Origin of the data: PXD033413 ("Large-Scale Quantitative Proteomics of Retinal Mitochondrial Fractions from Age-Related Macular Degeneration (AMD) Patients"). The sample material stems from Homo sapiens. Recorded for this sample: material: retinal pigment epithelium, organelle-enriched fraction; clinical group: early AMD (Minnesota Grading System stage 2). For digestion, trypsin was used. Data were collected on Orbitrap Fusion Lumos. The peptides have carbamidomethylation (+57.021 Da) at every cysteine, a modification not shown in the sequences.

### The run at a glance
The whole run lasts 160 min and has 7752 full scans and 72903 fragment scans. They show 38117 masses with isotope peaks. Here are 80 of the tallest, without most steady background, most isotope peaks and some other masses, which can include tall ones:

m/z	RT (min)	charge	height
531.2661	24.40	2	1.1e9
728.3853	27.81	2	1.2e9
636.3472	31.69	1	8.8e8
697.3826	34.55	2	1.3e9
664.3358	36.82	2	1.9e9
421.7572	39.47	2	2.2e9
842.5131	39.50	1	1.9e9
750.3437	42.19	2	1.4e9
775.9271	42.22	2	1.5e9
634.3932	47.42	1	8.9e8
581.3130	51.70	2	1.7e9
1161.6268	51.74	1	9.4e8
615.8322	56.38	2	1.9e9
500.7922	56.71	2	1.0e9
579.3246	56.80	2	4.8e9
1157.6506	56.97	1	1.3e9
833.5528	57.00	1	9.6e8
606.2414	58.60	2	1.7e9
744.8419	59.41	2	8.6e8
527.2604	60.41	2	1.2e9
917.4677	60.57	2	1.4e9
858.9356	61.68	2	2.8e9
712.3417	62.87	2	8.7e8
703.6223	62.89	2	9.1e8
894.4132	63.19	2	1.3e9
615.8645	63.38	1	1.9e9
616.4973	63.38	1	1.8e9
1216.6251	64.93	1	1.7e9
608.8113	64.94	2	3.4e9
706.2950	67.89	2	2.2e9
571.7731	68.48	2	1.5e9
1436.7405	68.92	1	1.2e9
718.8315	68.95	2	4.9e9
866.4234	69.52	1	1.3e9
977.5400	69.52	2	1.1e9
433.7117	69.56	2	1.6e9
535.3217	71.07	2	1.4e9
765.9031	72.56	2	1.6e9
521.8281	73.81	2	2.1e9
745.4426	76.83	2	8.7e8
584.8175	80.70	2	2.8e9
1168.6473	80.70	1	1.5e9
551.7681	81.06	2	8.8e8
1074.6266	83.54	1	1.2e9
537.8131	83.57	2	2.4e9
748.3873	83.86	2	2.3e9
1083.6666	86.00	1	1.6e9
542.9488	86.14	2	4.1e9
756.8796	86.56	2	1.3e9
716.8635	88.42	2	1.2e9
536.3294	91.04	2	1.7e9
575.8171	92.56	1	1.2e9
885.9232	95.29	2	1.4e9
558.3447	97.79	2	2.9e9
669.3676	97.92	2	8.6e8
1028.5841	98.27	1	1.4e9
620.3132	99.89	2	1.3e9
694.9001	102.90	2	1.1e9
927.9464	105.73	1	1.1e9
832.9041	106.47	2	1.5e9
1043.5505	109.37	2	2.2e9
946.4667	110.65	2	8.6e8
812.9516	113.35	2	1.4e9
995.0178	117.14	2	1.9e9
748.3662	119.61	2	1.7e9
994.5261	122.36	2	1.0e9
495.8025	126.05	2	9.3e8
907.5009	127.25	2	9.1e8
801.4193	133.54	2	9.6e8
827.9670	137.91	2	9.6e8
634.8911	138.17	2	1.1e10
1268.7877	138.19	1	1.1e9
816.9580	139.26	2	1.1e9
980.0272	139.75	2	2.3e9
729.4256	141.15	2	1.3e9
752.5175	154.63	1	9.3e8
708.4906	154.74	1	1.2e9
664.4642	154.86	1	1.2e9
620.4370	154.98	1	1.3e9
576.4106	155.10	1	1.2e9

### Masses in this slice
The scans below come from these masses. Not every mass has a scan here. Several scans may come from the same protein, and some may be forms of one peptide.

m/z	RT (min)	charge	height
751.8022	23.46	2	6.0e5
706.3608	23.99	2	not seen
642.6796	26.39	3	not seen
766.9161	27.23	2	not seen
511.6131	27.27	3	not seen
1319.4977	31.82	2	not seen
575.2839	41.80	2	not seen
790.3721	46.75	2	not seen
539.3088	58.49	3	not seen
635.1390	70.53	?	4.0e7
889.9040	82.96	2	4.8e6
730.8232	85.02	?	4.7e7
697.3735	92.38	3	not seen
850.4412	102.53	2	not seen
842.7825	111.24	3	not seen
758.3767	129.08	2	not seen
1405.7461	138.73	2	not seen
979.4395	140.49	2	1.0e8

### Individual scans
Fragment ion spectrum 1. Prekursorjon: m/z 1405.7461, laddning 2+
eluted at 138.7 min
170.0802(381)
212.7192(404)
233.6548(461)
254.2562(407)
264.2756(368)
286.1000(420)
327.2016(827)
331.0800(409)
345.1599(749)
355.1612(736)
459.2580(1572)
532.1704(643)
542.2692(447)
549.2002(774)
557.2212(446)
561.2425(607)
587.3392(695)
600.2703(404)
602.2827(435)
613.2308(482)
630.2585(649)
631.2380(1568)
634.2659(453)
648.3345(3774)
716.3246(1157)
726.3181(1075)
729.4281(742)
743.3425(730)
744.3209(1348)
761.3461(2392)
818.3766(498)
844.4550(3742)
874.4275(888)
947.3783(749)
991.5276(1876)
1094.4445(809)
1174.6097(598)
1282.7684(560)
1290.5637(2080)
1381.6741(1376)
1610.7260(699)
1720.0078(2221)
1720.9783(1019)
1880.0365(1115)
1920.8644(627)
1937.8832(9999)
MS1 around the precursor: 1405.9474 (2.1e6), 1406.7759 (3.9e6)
Peak assignments:
459.2580 y4
729.4281 y7
1282.7684 y13
1720.0078 y17
1880.0365 y18
818.3766 b8
600.2703 b6-H2O
ID: MSASQLEALCPQVINAALALAAKPQSK
P(correct): 60%
Close rivals: something unlisted [40%]
Probably mixed in: SSEMNVLIPTEGGDFNEFPVPEQFK (2+, m/z 1406.16): b5 549.2002, y5 648.3345, y7 844.4550, y8 991.5276

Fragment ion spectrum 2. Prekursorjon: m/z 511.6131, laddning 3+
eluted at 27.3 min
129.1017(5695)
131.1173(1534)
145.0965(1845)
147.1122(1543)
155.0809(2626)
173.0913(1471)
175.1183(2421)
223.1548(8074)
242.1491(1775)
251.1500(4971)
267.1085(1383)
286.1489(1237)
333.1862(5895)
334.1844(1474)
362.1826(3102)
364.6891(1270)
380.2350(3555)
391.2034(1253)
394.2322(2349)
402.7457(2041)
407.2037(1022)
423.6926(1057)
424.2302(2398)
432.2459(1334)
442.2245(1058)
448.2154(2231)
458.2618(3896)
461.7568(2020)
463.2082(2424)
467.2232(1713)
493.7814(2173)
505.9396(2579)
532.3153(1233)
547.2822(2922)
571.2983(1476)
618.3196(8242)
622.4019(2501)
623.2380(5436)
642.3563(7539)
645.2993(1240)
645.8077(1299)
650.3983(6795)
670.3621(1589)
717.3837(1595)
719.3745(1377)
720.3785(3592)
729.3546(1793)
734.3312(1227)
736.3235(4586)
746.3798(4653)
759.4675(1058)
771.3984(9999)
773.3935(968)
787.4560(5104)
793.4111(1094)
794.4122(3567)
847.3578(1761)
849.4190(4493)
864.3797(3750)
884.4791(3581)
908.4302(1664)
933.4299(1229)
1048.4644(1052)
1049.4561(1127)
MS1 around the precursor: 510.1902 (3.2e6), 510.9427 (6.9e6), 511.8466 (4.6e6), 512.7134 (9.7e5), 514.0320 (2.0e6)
Peak assignments:
175.1183 y1
333.1862 y3
448.2154 y4
547.2822 y5
618.3196 y6
746.3798 y7
442.2245 y8++
717.3837 y13++
650.3983 b6
787.4560 b7
394.2322 b7++
458.2618 b8++
493.7814 b9++
729.3546 y7-NH3
364.6891 y7-H2O++
622.4019 a6
759.4675 a7
505.9396 prec-NH3+++
ID: VPRPSLHQAVDTGR
P(correct): 99%

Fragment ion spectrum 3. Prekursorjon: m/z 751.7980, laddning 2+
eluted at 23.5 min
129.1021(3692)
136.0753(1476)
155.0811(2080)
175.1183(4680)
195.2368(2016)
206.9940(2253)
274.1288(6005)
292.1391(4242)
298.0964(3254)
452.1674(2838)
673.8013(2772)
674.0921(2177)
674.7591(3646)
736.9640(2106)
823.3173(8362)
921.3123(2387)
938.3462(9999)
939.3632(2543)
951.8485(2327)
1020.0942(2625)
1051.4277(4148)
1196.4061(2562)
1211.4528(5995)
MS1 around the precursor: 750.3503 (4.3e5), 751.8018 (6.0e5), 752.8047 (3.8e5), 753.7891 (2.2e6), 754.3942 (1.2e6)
Peak assignments:
175.1183 y1
823.3173 y7
938.3462 y8
1051.4277 y9
1211.4528 y10
674.7591 y11++
155.0811 b2
292.1391 b3
452.1674 b4
921.3123 y8-NH3
274.1288 b3-H2O
298.0964 int(HC)
ID: GPHCLN(+0.98)GGQCMDR
P(correct): 99%

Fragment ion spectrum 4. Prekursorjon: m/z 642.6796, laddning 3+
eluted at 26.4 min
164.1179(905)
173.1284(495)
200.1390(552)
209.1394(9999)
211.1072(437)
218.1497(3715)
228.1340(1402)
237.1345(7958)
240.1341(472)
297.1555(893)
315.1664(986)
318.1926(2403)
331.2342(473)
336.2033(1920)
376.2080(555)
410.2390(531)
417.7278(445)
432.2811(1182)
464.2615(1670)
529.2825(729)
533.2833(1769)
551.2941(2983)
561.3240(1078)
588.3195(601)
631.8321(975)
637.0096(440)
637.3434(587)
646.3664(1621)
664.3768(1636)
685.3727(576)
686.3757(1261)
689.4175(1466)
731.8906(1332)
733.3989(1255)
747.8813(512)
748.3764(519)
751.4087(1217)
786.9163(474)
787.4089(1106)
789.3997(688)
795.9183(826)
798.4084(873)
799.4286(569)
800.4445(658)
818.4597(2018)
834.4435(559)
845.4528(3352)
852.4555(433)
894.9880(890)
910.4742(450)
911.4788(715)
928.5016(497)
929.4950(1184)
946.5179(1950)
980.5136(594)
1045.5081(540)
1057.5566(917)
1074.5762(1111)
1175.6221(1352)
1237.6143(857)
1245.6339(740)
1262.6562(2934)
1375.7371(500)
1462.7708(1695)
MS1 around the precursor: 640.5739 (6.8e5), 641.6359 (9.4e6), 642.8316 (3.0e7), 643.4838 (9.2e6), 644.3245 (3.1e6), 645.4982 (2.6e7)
Peak assignments:
218.1497 y2
331.2342 y3
432.2811 y4
561.3240 y5
689.4175 y6
818.4597 y7
946.5179 y8
1074.5762 y9
1175.6221 y10
588.3195 y10++
1262.6562 y11
631.8321 y11++
1375.7371 y12
1462.7708 y13
731.8906 y13++
795.9183 y14++
845.4528 y15++
894.9880 y16++
237.1345 b2
336.2033 b3
464.2615 b4
551.2941 b5
664.3768 b6
751.4087 b7
376.2080 b7++
852.4555 b8
980.5136 b9
1237.6143 b11
747.8813 b13++
798.4084 b14++
200.1390 y2-H2O
800.4445 y7-H2O
928.5016 y8-H2O
929.4950 y8-NH3
1057.5566 y9-NH3
529.2825 y9-NH3++
1245.6339 y11-NH3
786.9163 y14-H2O++
787.4089 y14-NH3++
318.1926 b3-H2O
533.2833 b5-H2O
646.3664 b6-H2O
733.3989 b7-H2O
834.4435 b8-H2O
417.7278 b8-H2O++
789.3997 b14-H2O++
209.1394 a2
637.0096 prec-NH3+++
228.1340 int(VQ)
297.1555 int(VQS-H2O)
315.1664 int(VQS)
637.3434 prec-NH3+++ isotope
748.3764 b13++ isotope
ID: HVVQSISTQQEKETIAK
P(correct): 99%

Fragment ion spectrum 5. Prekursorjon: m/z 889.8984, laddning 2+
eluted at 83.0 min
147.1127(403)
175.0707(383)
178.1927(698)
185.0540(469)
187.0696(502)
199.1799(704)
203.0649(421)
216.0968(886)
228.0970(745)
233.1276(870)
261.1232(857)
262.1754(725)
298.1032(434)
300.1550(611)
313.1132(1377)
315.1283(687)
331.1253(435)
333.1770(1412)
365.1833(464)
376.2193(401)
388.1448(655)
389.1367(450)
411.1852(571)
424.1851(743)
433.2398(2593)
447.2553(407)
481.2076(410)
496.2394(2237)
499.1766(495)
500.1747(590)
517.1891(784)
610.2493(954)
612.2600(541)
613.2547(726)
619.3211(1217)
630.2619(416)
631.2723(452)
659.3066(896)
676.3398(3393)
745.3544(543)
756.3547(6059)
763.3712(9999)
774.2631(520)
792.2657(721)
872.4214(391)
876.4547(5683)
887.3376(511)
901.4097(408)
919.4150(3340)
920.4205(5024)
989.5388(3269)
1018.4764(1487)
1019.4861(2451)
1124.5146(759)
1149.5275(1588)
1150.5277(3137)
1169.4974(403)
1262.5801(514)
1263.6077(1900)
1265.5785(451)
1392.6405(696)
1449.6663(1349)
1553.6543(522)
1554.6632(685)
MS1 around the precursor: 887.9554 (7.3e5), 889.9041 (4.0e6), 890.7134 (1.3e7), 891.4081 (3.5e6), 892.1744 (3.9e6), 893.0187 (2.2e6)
Peak assignments:
147.1127 y1
333.1770 y3
496.2394 y4
659.3066 y5
756.3547 y6
919.4150 y7
1018.4764 y8
1149.5275 y9
203.0649 b2
331.1253 b3
388.1448 b4
517.1891 b5
901.4097 y7-H2O
185.0540 b2-H2O
313.1132 b3-H2O
499.1766 b5-H2O
612.2600 b6-H2O
613.2547 b6-NH3
175.0707 a2
300.1550 int(GEL)
315.1283 int(QGE)
424.1851 int(YPY)
481.2076 int(PYYG)
610.2493 int(PYYGE)
ID: DSQGELMVYPYYGEK
P(correct): 99%

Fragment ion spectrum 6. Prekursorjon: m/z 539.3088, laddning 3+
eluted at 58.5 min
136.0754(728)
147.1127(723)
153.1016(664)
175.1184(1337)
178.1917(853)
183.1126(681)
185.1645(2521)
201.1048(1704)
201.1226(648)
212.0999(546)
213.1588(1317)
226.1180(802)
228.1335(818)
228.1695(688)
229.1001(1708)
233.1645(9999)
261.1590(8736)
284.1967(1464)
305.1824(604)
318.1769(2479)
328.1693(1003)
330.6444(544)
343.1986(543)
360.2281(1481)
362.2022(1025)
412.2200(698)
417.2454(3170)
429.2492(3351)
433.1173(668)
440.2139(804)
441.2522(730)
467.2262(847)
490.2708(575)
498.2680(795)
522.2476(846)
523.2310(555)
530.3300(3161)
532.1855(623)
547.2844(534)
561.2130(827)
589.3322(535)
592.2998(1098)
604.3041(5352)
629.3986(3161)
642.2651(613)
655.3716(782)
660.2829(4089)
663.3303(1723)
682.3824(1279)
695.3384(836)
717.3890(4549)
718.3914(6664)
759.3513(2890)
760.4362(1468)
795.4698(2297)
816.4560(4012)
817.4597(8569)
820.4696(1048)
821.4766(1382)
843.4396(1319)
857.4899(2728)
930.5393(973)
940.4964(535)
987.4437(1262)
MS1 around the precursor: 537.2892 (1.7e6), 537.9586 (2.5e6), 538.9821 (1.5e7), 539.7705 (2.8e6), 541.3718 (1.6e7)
Peak assignments:
147.1127 y1
261.1590 y3
362.2022 y4
228.1335 b3
760.4362 y8-H2O
817.4597 y9-H2O
153.1016 b2-H2O
820.4696 b11-H2O
ID: VAGIAAALGGGVLGFTGGK
P(correct): 60%
Close rivals: something unlisted [40%]
Probably mixed in: VKDSDDVPMVLVGNK (3+, m/z 539.28): b2 228.1695, y3 318.1769, b3 343.1986, y4 417.2454, y5 530.3300, y6 629.3986, b6 660.2829, b7 759.3513, y8 857.4899, b9 987.4437

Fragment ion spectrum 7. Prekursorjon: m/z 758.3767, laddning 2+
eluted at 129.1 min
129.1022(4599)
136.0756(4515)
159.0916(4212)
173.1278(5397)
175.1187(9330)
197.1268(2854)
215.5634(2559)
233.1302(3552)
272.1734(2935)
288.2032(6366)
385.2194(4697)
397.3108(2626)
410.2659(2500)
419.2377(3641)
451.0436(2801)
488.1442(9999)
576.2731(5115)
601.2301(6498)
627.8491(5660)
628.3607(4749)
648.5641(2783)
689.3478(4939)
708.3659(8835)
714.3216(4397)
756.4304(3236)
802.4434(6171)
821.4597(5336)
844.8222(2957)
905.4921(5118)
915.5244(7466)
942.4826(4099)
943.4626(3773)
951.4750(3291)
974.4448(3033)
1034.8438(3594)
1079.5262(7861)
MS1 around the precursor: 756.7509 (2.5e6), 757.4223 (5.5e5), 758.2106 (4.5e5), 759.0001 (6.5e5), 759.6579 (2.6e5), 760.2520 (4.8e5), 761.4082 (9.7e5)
Peak assignments:
175.1187 y1
576.2731 y5
689.3478 y6
802.4434 y7
915.5244 y8
627.8491 y11++
488.1442 b4
601.2301 b5
714.3216 b6
ID: CTDQ(-17.03)LLLLGQTDR
P(correct): 70%
Close rivals: something unlisted [30%]

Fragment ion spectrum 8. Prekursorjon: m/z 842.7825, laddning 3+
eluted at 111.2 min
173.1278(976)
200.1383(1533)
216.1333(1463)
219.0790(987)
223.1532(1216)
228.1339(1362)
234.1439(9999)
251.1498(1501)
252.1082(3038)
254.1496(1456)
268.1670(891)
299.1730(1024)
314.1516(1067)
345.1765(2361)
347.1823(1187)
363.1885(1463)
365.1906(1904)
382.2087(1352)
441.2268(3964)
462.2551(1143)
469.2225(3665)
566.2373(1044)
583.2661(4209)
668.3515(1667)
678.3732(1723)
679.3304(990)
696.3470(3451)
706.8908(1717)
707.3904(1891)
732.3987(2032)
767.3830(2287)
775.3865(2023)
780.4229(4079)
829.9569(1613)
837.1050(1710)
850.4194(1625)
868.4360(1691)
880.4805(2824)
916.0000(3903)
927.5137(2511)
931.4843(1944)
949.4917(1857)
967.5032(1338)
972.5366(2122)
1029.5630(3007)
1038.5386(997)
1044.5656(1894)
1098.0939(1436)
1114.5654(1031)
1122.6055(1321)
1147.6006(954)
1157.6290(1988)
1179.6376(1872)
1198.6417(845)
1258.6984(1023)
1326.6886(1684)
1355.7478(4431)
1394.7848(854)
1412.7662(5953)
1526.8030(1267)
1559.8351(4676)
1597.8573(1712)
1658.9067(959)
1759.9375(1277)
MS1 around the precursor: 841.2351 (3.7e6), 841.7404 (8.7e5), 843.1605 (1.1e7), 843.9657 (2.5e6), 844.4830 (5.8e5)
Peak assignments:
234.1439 y2
363.1885 y3
462.2551 y4
775.3865 y7
931.4843 y8
1044.5656 y9
1258.6984 y11
1355.7478 y12
678.3732 y12++
1412.7662 y13
706.8908 y13++
1559.8351 y14
780.4229 y14++
1658.9067 y15
829.9569 y15++
1759.9375 y16
880.4805 y16++
916.0000 y17++
972.5366 y18++
1029.5630 y19++
1098.0939 y20++
732.3987 y20+++
219.0790 b2
469.2225 b4
583.2661 b5
696.3470 b6
767.3830 b7
868.4360 b8
967.5032 b9
1114.5654 b10
216.1333 y2-H2O
345.1765 y3-H2O
314.1516 b3-H2O
566.2373 b5-NH3
679.3304 b6-NH3
850.4194 b8-H2O
949.4917 b9-H2O
441.2268 a4
668.3515 a6
837.1050 prec-NH3+++
200.1383 int(NL-CO)
223.1532 int(LH-CO)
228.1339 int(NL)
251.1498 int(LH)
252.1082 int(HN)
299.1730 int(NLA)
365.1906 int(LHN)
707.3904 y13++ isotope
ID: MSLHNLATVFGPTLLRPSEVESK
P(correct): 99%

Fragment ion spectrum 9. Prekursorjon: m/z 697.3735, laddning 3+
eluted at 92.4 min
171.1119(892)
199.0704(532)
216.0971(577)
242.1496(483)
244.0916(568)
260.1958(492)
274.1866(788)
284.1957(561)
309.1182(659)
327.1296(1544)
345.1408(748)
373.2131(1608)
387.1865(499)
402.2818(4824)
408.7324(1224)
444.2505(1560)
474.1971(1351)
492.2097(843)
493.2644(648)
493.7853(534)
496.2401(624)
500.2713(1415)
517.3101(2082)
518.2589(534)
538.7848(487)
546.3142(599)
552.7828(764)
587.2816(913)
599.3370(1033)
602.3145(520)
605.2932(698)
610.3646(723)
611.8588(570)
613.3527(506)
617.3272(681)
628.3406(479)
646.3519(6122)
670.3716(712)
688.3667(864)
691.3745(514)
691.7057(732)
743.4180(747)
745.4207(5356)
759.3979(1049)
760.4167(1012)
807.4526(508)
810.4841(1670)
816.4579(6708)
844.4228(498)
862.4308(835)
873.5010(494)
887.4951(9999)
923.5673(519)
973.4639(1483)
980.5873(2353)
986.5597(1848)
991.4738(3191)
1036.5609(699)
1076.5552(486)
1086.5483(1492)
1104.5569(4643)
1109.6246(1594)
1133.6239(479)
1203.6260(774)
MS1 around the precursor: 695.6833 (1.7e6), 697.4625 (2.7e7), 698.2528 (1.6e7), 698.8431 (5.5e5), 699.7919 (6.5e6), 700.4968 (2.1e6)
Peak assignments:
402.2818 y3
517.3101 y4
646.3519 y5
745.4207 y6
373.2131 y6++
816.4579 y7
408.7324 y7++
887.4951 y8
444.2505 y8++
986.5597 y9
493.7853 y9++
743.4180 y13++
873.5010 y15++
345.1408 b3
492.2097 b4
605.2932 b5
862.4308 b7
991.4738 b8
496.2401 b8++
1104.5569 b9
552.7828 b9++
1203.6260 b10
602.3145 b10++
628.3406 y5-H2O
199.0704 b2-H2O
327.1296 b3-H2O
474.1971 b4-H2O
587.2816 b5-H2O
844.4228 b7-H2O
973.4639 b8-H2O
1086.5483 b9-H2O
1076.5552 a9
691.3745 prec-H2O+++
691.7057 prec-NH3+++
216.0971 int(SQ)
242.1496 int(VAA)
387.1865 int(KEE)
500.2713 int(LKEE)
ID: ESQFLKEELVAAVEDVRK
P(correct): 99%
Probably mixed in: LGIEGLSLHNVLK (2+, m/z 696.91): b2 171.1119, y2 260.1958, b3 284.1957, y5 610.3646, y7 810.4841, y8 923.5673, y9 980.5873, y10 1109.6246

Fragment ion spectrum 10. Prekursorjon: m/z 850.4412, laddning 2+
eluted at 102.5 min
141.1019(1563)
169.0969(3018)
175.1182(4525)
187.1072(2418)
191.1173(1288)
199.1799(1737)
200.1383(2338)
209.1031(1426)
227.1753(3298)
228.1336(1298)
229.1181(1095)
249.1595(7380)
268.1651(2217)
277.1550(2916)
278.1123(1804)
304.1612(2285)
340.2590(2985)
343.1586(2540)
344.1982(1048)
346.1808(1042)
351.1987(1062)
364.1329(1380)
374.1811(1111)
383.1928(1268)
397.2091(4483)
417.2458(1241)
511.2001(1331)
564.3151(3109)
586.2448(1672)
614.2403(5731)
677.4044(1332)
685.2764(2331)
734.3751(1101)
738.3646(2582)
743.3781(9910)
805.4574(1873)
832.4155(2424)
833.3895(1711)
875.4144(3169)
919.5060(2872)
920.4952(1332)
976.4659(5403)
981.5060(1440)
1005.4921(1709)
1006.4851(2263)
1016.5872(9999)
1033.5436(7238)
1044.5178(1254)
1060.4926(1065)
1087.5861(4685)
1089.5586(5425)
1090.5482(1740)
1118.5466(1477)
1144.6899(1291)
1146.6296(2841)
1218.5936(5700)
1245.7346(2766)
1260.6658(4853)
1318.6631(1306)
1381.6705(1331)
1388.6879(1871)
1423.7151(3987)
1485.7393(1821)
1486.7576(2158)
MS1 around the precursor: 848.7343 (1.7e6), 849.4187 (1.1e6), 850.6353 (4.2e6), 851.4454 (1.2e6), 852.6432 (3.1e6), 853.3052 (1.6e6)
Peak assignments:
175.1182 y1
304.1612 y2
417.2458 y3
564.3151 y4
677.4044 y5
805.4574 y6
919.5060 y7
1033.5436 y8
1146.6296 y9
1260.6658 y10
277.1550 b2
1005.4921 b8-H2O
249.1595 a2
ID: YLYNLNNQIFIER
P(correct): 99%

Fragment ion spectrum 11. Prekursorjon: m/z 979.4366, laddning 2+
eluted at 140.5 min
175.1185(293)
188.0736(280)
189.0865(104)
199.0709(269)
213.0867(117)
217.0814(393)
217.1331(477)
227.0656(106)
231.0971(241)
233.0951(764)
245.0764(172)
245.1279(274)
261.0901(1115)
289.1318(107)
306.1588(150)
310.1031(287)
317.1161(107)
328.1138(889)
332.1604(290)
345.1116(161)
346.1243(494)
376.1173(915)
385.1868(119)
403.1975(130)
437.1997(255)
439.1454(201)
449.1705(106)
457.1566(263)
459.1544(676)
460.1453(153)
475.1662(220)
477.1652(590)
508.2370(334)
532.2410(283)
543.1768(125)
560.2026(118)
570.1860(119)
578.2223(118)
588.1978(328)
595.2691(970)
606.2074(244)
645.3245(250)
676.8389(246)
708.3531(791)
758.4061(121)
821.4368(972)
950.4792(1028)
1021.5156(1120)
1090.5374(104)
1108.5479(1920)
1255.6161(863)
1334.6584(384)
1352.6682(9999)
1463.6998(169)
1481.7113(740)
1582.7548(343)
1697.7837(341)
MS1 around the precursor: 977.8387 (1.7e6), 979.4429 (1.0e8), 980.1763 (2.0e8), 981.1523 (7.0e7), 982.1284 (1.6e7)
Peak assignments:
175.1185 y1
306.1588 y2
437.1997 y3
508.2370 y4
595.2691 y5
708.3531 y6
821.4368 y7
950.4792 y8
1021.5156 y9
1108.5479 y10
1255.6161 y11
1352.6682 y12
676.8389 y12++
1481.7113 y13
1582.7548 y14
1697.7837 y15
261.0901 b2
376.1173 b3
477.1652 b4
606.2074 b5
289.1318 y2-NH3
1090.5374 y10-H2O
1334.6584 y12-H2O
1463.6998 y13-H2O
459.1544 b4-H2O
588.1978 b5-H2O
233.0951 a2
449.1705 a4
189.0865 int(DT-CO)
199.0709 int(DT-H2O)
213.0867 int(TE-H2O)
217.0814 int(DT)
217.1331 int(PF-CO)
227.0656 int(ED-H2O)
231.0971 int(TE)
245.0764 int(ED)
245.1279 int(PF)
328.1138 int(EDT-H2O)
332.1604 int(PFS)
346.1243 int(EDT)
403.1975 int(PFSA)
475.1662 int(EDTE)
532.2410 int(PFSAE)
645.3245 int(PFSAEL)
ID: MEDTEPFSAELLSAMMR
P(correct): 99%

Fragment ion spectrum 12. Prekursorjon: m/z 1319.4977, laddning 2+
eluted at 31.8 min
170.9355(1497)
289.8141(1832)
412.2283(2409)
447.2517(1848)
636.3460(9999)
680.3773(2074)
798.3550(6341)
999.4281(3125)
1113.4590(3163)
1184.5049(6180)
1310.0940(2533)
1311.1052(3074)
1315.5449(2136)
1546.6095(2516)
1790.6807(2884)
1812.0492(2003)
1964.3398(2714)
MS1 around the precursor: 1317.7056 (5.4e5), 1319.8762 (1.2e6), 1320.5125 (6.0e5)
Peak assignments:
412.2283 y4
798.3550 y7
999.4281 y9
1113.4590 y10
1184.5049 y11
1315.5449 y12
1546.6095 y14
1790.6807 y16
ID: GADCTEDVDECAMANSNPCEHAGK
P(correct): 90%

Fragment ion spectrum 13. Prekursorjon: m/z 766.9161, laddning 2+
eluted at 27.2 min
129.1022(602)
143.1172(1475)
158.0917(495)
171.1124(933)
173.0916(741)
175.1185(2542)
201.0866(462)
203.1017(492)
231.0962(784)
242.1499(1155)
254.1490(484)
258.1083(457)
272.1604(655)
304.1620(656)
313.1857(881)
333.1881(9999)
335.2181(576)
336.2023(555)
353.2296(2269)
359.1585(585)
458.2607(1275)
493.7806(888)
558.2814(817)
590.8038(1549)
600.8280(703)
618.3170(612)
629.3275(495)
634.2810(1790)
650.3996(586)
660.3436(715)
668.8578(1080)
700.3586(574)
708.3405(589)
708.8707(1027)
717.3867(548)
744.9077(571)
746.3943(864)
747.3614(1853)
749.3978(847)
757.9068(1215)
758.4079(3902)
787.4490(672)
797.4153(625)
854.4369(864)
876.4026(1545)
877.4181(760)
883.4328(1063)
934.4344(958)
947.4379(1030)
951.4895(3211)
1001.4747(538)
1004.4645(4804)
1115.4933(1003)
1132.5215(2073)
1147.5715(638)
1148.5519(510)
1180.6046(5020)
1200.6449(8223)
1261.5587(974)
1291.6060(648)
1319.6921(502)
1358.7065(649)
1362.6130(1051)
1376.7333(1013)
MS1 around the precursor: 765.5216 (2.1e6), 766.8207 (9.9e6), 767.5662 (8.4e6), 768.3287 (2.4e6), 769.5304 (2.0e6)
The same neutral mass as scan 2, in a different charge state and at about the same time. Shared peaks include that scan's b6, b7, b8++, b9++, y1, y3, y6 and y13++.
Peak assignments:
175.1185 y1
333.1881 y3
618.3170 y6
883.4328 y8
1180.6046 y11
590.8038 y11++
668.8578 y12++
717.3867 y13++
353.2296 b3
650.3996 b6
787.4490 b7
458.2607 b8++
493.7806 b9++
1200.6449 b11
600.8280 b11++
1358.7065 b13
158.0917 y1-NH3
1319.6921 y12-NH3
660.3436 y12-NH3++
708.8707 y13-NH3++
335.2181 b3-H2O
336.2023 b3-NH3
757.9068 prec-H2O++
758.4079 prec-NH3++
ID: VPRPSLHQAVDTGR
P(correct): 99%
Probably mixed in: AVTEQGAELSNEER (2+, m/z 766.86): b2 171.1124, b3 272.1604, y2 304.1620, y5 634.2810, y6 747.3614, y7 876.4026, y8 947.4379, y9 1004.4645, y10 1132.5215, y11 1261.5587, y12 1362.6130

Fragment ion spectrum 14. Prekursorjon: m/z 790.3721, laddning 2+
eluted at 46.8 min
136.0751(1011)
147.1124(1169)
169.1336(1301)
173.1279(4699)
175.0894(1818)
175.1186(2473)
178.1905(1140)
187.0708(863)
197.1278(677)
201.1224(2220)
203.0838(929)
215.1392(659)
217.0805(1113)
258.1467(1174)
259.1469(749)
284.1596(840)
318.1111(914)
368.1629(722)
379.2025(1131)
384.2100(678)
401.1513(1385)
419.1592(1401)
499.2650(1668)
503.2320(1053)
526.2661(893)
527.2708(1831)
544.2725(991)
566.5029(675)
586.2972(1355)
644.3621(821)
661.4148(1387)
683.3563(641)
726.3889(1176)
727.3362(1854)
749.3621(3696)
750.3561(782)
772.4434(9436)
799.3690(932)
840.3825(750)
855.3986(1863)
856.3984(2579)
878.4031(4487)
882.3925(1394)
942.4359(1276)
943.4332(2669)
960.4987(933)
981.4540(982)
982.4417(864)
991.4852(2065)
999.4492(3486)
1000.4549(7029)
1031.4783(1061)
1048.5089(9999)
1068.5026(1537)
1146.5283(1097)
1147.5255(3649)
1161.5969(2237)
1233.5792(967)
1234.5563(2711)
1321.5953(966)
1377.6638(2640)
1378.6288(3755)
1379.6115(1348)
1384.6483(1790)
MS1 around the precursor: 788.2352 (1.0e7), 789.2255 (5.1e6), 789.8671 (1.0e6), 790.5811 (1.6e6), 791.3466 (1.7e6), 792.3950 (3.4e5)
Peak assignments:
175.1186 y1
586.2972 y5
749.3621 y6
878.4031 y7
991.4852 y8
1048.5089 y9
1161.5969 y10
1377.6638 y12
203.0838 b2
318.1111 b3
419.1592 b4
1031.4783 y9-NH3
401.1513 b4-H2O
175.0894 a2
136.0751 imm Y
ID: AMDTLGIEYGD(-18.01)KER
P(correct): 60%
Close rivals: AMDTLGIEYGDKE(-18.01)R [5%]; something unlisted [35%]
The site of the modification is ambiguous.

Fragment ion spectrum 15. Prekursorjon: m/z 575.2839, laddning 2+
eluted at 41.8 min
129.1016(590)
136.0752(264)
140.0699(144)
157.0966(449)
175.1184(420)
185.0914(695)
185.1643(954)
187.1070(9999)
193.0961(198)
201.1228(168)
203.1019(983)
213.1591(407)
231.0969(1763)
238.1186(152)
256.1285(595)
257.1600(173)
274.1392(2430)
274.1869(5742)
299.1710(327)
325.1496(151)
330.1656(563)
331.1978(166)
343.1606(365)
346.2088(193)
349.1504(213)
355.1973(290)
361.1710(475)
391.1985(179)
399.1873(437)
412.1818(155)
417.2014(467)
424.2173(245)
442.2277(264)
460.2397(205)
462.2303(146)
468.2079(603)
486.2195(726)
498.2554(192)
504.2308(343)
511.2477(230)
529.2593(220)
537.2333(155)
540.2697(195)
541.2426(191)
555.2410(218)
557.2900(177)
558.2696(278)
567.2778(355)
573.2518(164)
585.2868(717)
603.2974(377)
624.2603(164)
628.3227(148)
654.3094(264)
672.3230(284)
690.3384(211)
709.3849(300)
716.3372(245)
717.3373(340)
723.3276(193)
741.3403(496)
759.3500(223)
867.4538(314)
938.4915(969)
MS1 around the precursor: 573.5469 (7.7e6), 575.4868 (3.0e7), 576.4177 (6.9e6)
Peak assignments:
187.1070 y2
274.1392 y3
460.2397 y5
231.0969 b2
330.1656 b3
417.2014 b4
504.2308 b5
603.2974 b6
256.1285 y3-H2O
355.1973 y4-H2O
442.2277 y5-H2O
529.2593 y6-H2O
628.3227 y7-H2O
399.1873 b4-H2O
486.2195 b5-H2O
585.2868 b6-H2O
672.3230 b7-H2O
759.3500 b8-H2O
203.1019 a2
157.0966 int(SP-CO)
185.0914 int(SP)
361.1710 int(SSVS)
ID: TEVSSVSSVSPA
P(correct): 99%

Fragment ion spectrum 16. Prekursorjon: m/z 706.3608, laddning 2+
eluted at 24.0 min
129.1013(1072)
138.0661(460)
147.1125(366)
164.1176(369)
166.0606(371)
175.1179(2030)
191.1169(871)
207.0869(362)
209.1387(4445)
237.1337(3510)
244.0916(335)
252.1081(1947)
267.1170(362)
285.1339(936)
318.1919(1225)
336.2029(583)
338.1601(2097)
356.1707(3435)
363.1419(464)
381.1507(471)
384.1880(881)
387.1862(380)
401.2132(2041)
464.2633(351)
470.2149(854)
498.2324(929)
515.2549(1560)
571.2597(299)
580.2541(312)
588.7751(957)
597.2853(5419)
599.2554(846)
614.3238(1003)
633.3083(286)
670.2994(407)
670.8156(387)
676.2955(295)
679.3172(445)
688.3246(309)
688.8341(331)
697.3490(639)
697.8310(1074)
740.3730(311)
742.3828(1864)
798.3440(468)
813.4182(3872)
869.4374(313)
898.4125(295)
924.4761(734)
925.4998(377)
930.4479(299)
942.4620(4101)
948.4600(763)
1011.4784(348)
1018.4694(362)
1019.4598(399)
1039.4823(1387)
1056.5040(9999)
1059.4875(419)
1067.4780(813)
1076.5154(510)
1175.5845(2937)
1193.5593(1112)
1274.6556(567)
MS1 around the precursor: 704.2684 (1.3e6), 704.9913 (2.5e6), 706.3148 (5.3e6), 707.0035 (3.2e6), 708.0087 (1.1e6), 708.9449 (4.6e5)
Peak assignments:
147.1125 y1
948.4600 y8
1076.5154 y9
1175.5845 y10
1274.6556 y11
237.1337 b2
336.2029 b3
464.2633 b4
129.1013 y1-H2O
387.1862 y3-NH3
930.4479 y8-H2O
1059.4875 y9-NH3
318.1919 b3-H2O
209.1387 a2
697.3490 prec-H2O++
ID: HVVQSIS(+27.99)TQQEK
P(correct): 30%
Close rivals: HVVQS(+27.99)ISTQQEK [30%]; HVVQSIST(+27.99)QQEK [25%]; something unlisted [15%]
The site of the modification is ambiguous.

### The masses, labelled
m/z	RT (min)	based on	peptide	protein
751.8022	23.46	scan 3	GPHCLN(+0.98)GGQCMDR	NOTCH2
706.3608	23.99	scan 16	HVVQSIS(+27.99)TQQEK (site uncertain)	ATP5PB
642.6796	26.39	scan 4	HVVQSISTQQEKETIAK	ATP5PB
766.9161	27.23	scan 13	VPRPSLHQAVDTGR	EFR3B
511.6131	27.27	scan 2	VPRPSLHQAVDTGR	EFR3B
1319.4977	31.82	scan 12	GADCTEDVDECAMANSNPCEHAGK	NOTCH2
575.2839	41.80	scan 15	TEVSSVSSVSPA	OPN1MW2 (or a close relative)
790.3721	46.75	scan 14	AMDTLGIEYGD(-18.01)KER (uncertain)	GNAO1, if the peptide is right
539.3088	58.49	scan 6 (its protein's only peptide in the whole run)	VAGIAAALGGGVLGFTGGK (uncertain)	STX17, if the peptide is right (rests on one peptide)
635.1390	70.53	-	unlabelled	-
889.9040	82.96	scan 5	DSQGELMVYPYYGEK	NOTCH2
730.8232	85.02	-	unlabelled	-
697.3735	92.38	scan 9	ESQFLKEELVAAVEDVRK	CTNNA1
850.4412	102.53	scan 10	YLYNLNNQIFIER	WASHC4
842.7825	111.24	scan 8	MSLHNLATVFGPTLLRPSEVESK	ABR
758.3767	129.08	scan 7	CTDQ(-17.03)LLLLGQTDR (uncertain)	WDR11, if the peptide is right
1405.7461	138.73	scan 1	MSASQLEALCPQVINAALALAAKPQSK (uncertain)	CTNNA1, if the peptide is right
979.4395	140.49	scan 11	MEDTEPFSAELLSAMMR	GNAO1

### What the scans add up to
- Scans 3, 5 and 12: 3 peptides of Neurogenic locus notch homolog protein 2 (NOTCH2, Q04721). These scans cover residues 409-432, 1232-1244 and 1582-1596 of its 2471 residues.
- Scans 4 and 16: 2 peptides of ATP synthase peripheral stalk subunit b, mitochondrial (ATP5PB, P24539). These scans cover residues 222-238 of its 256 residues.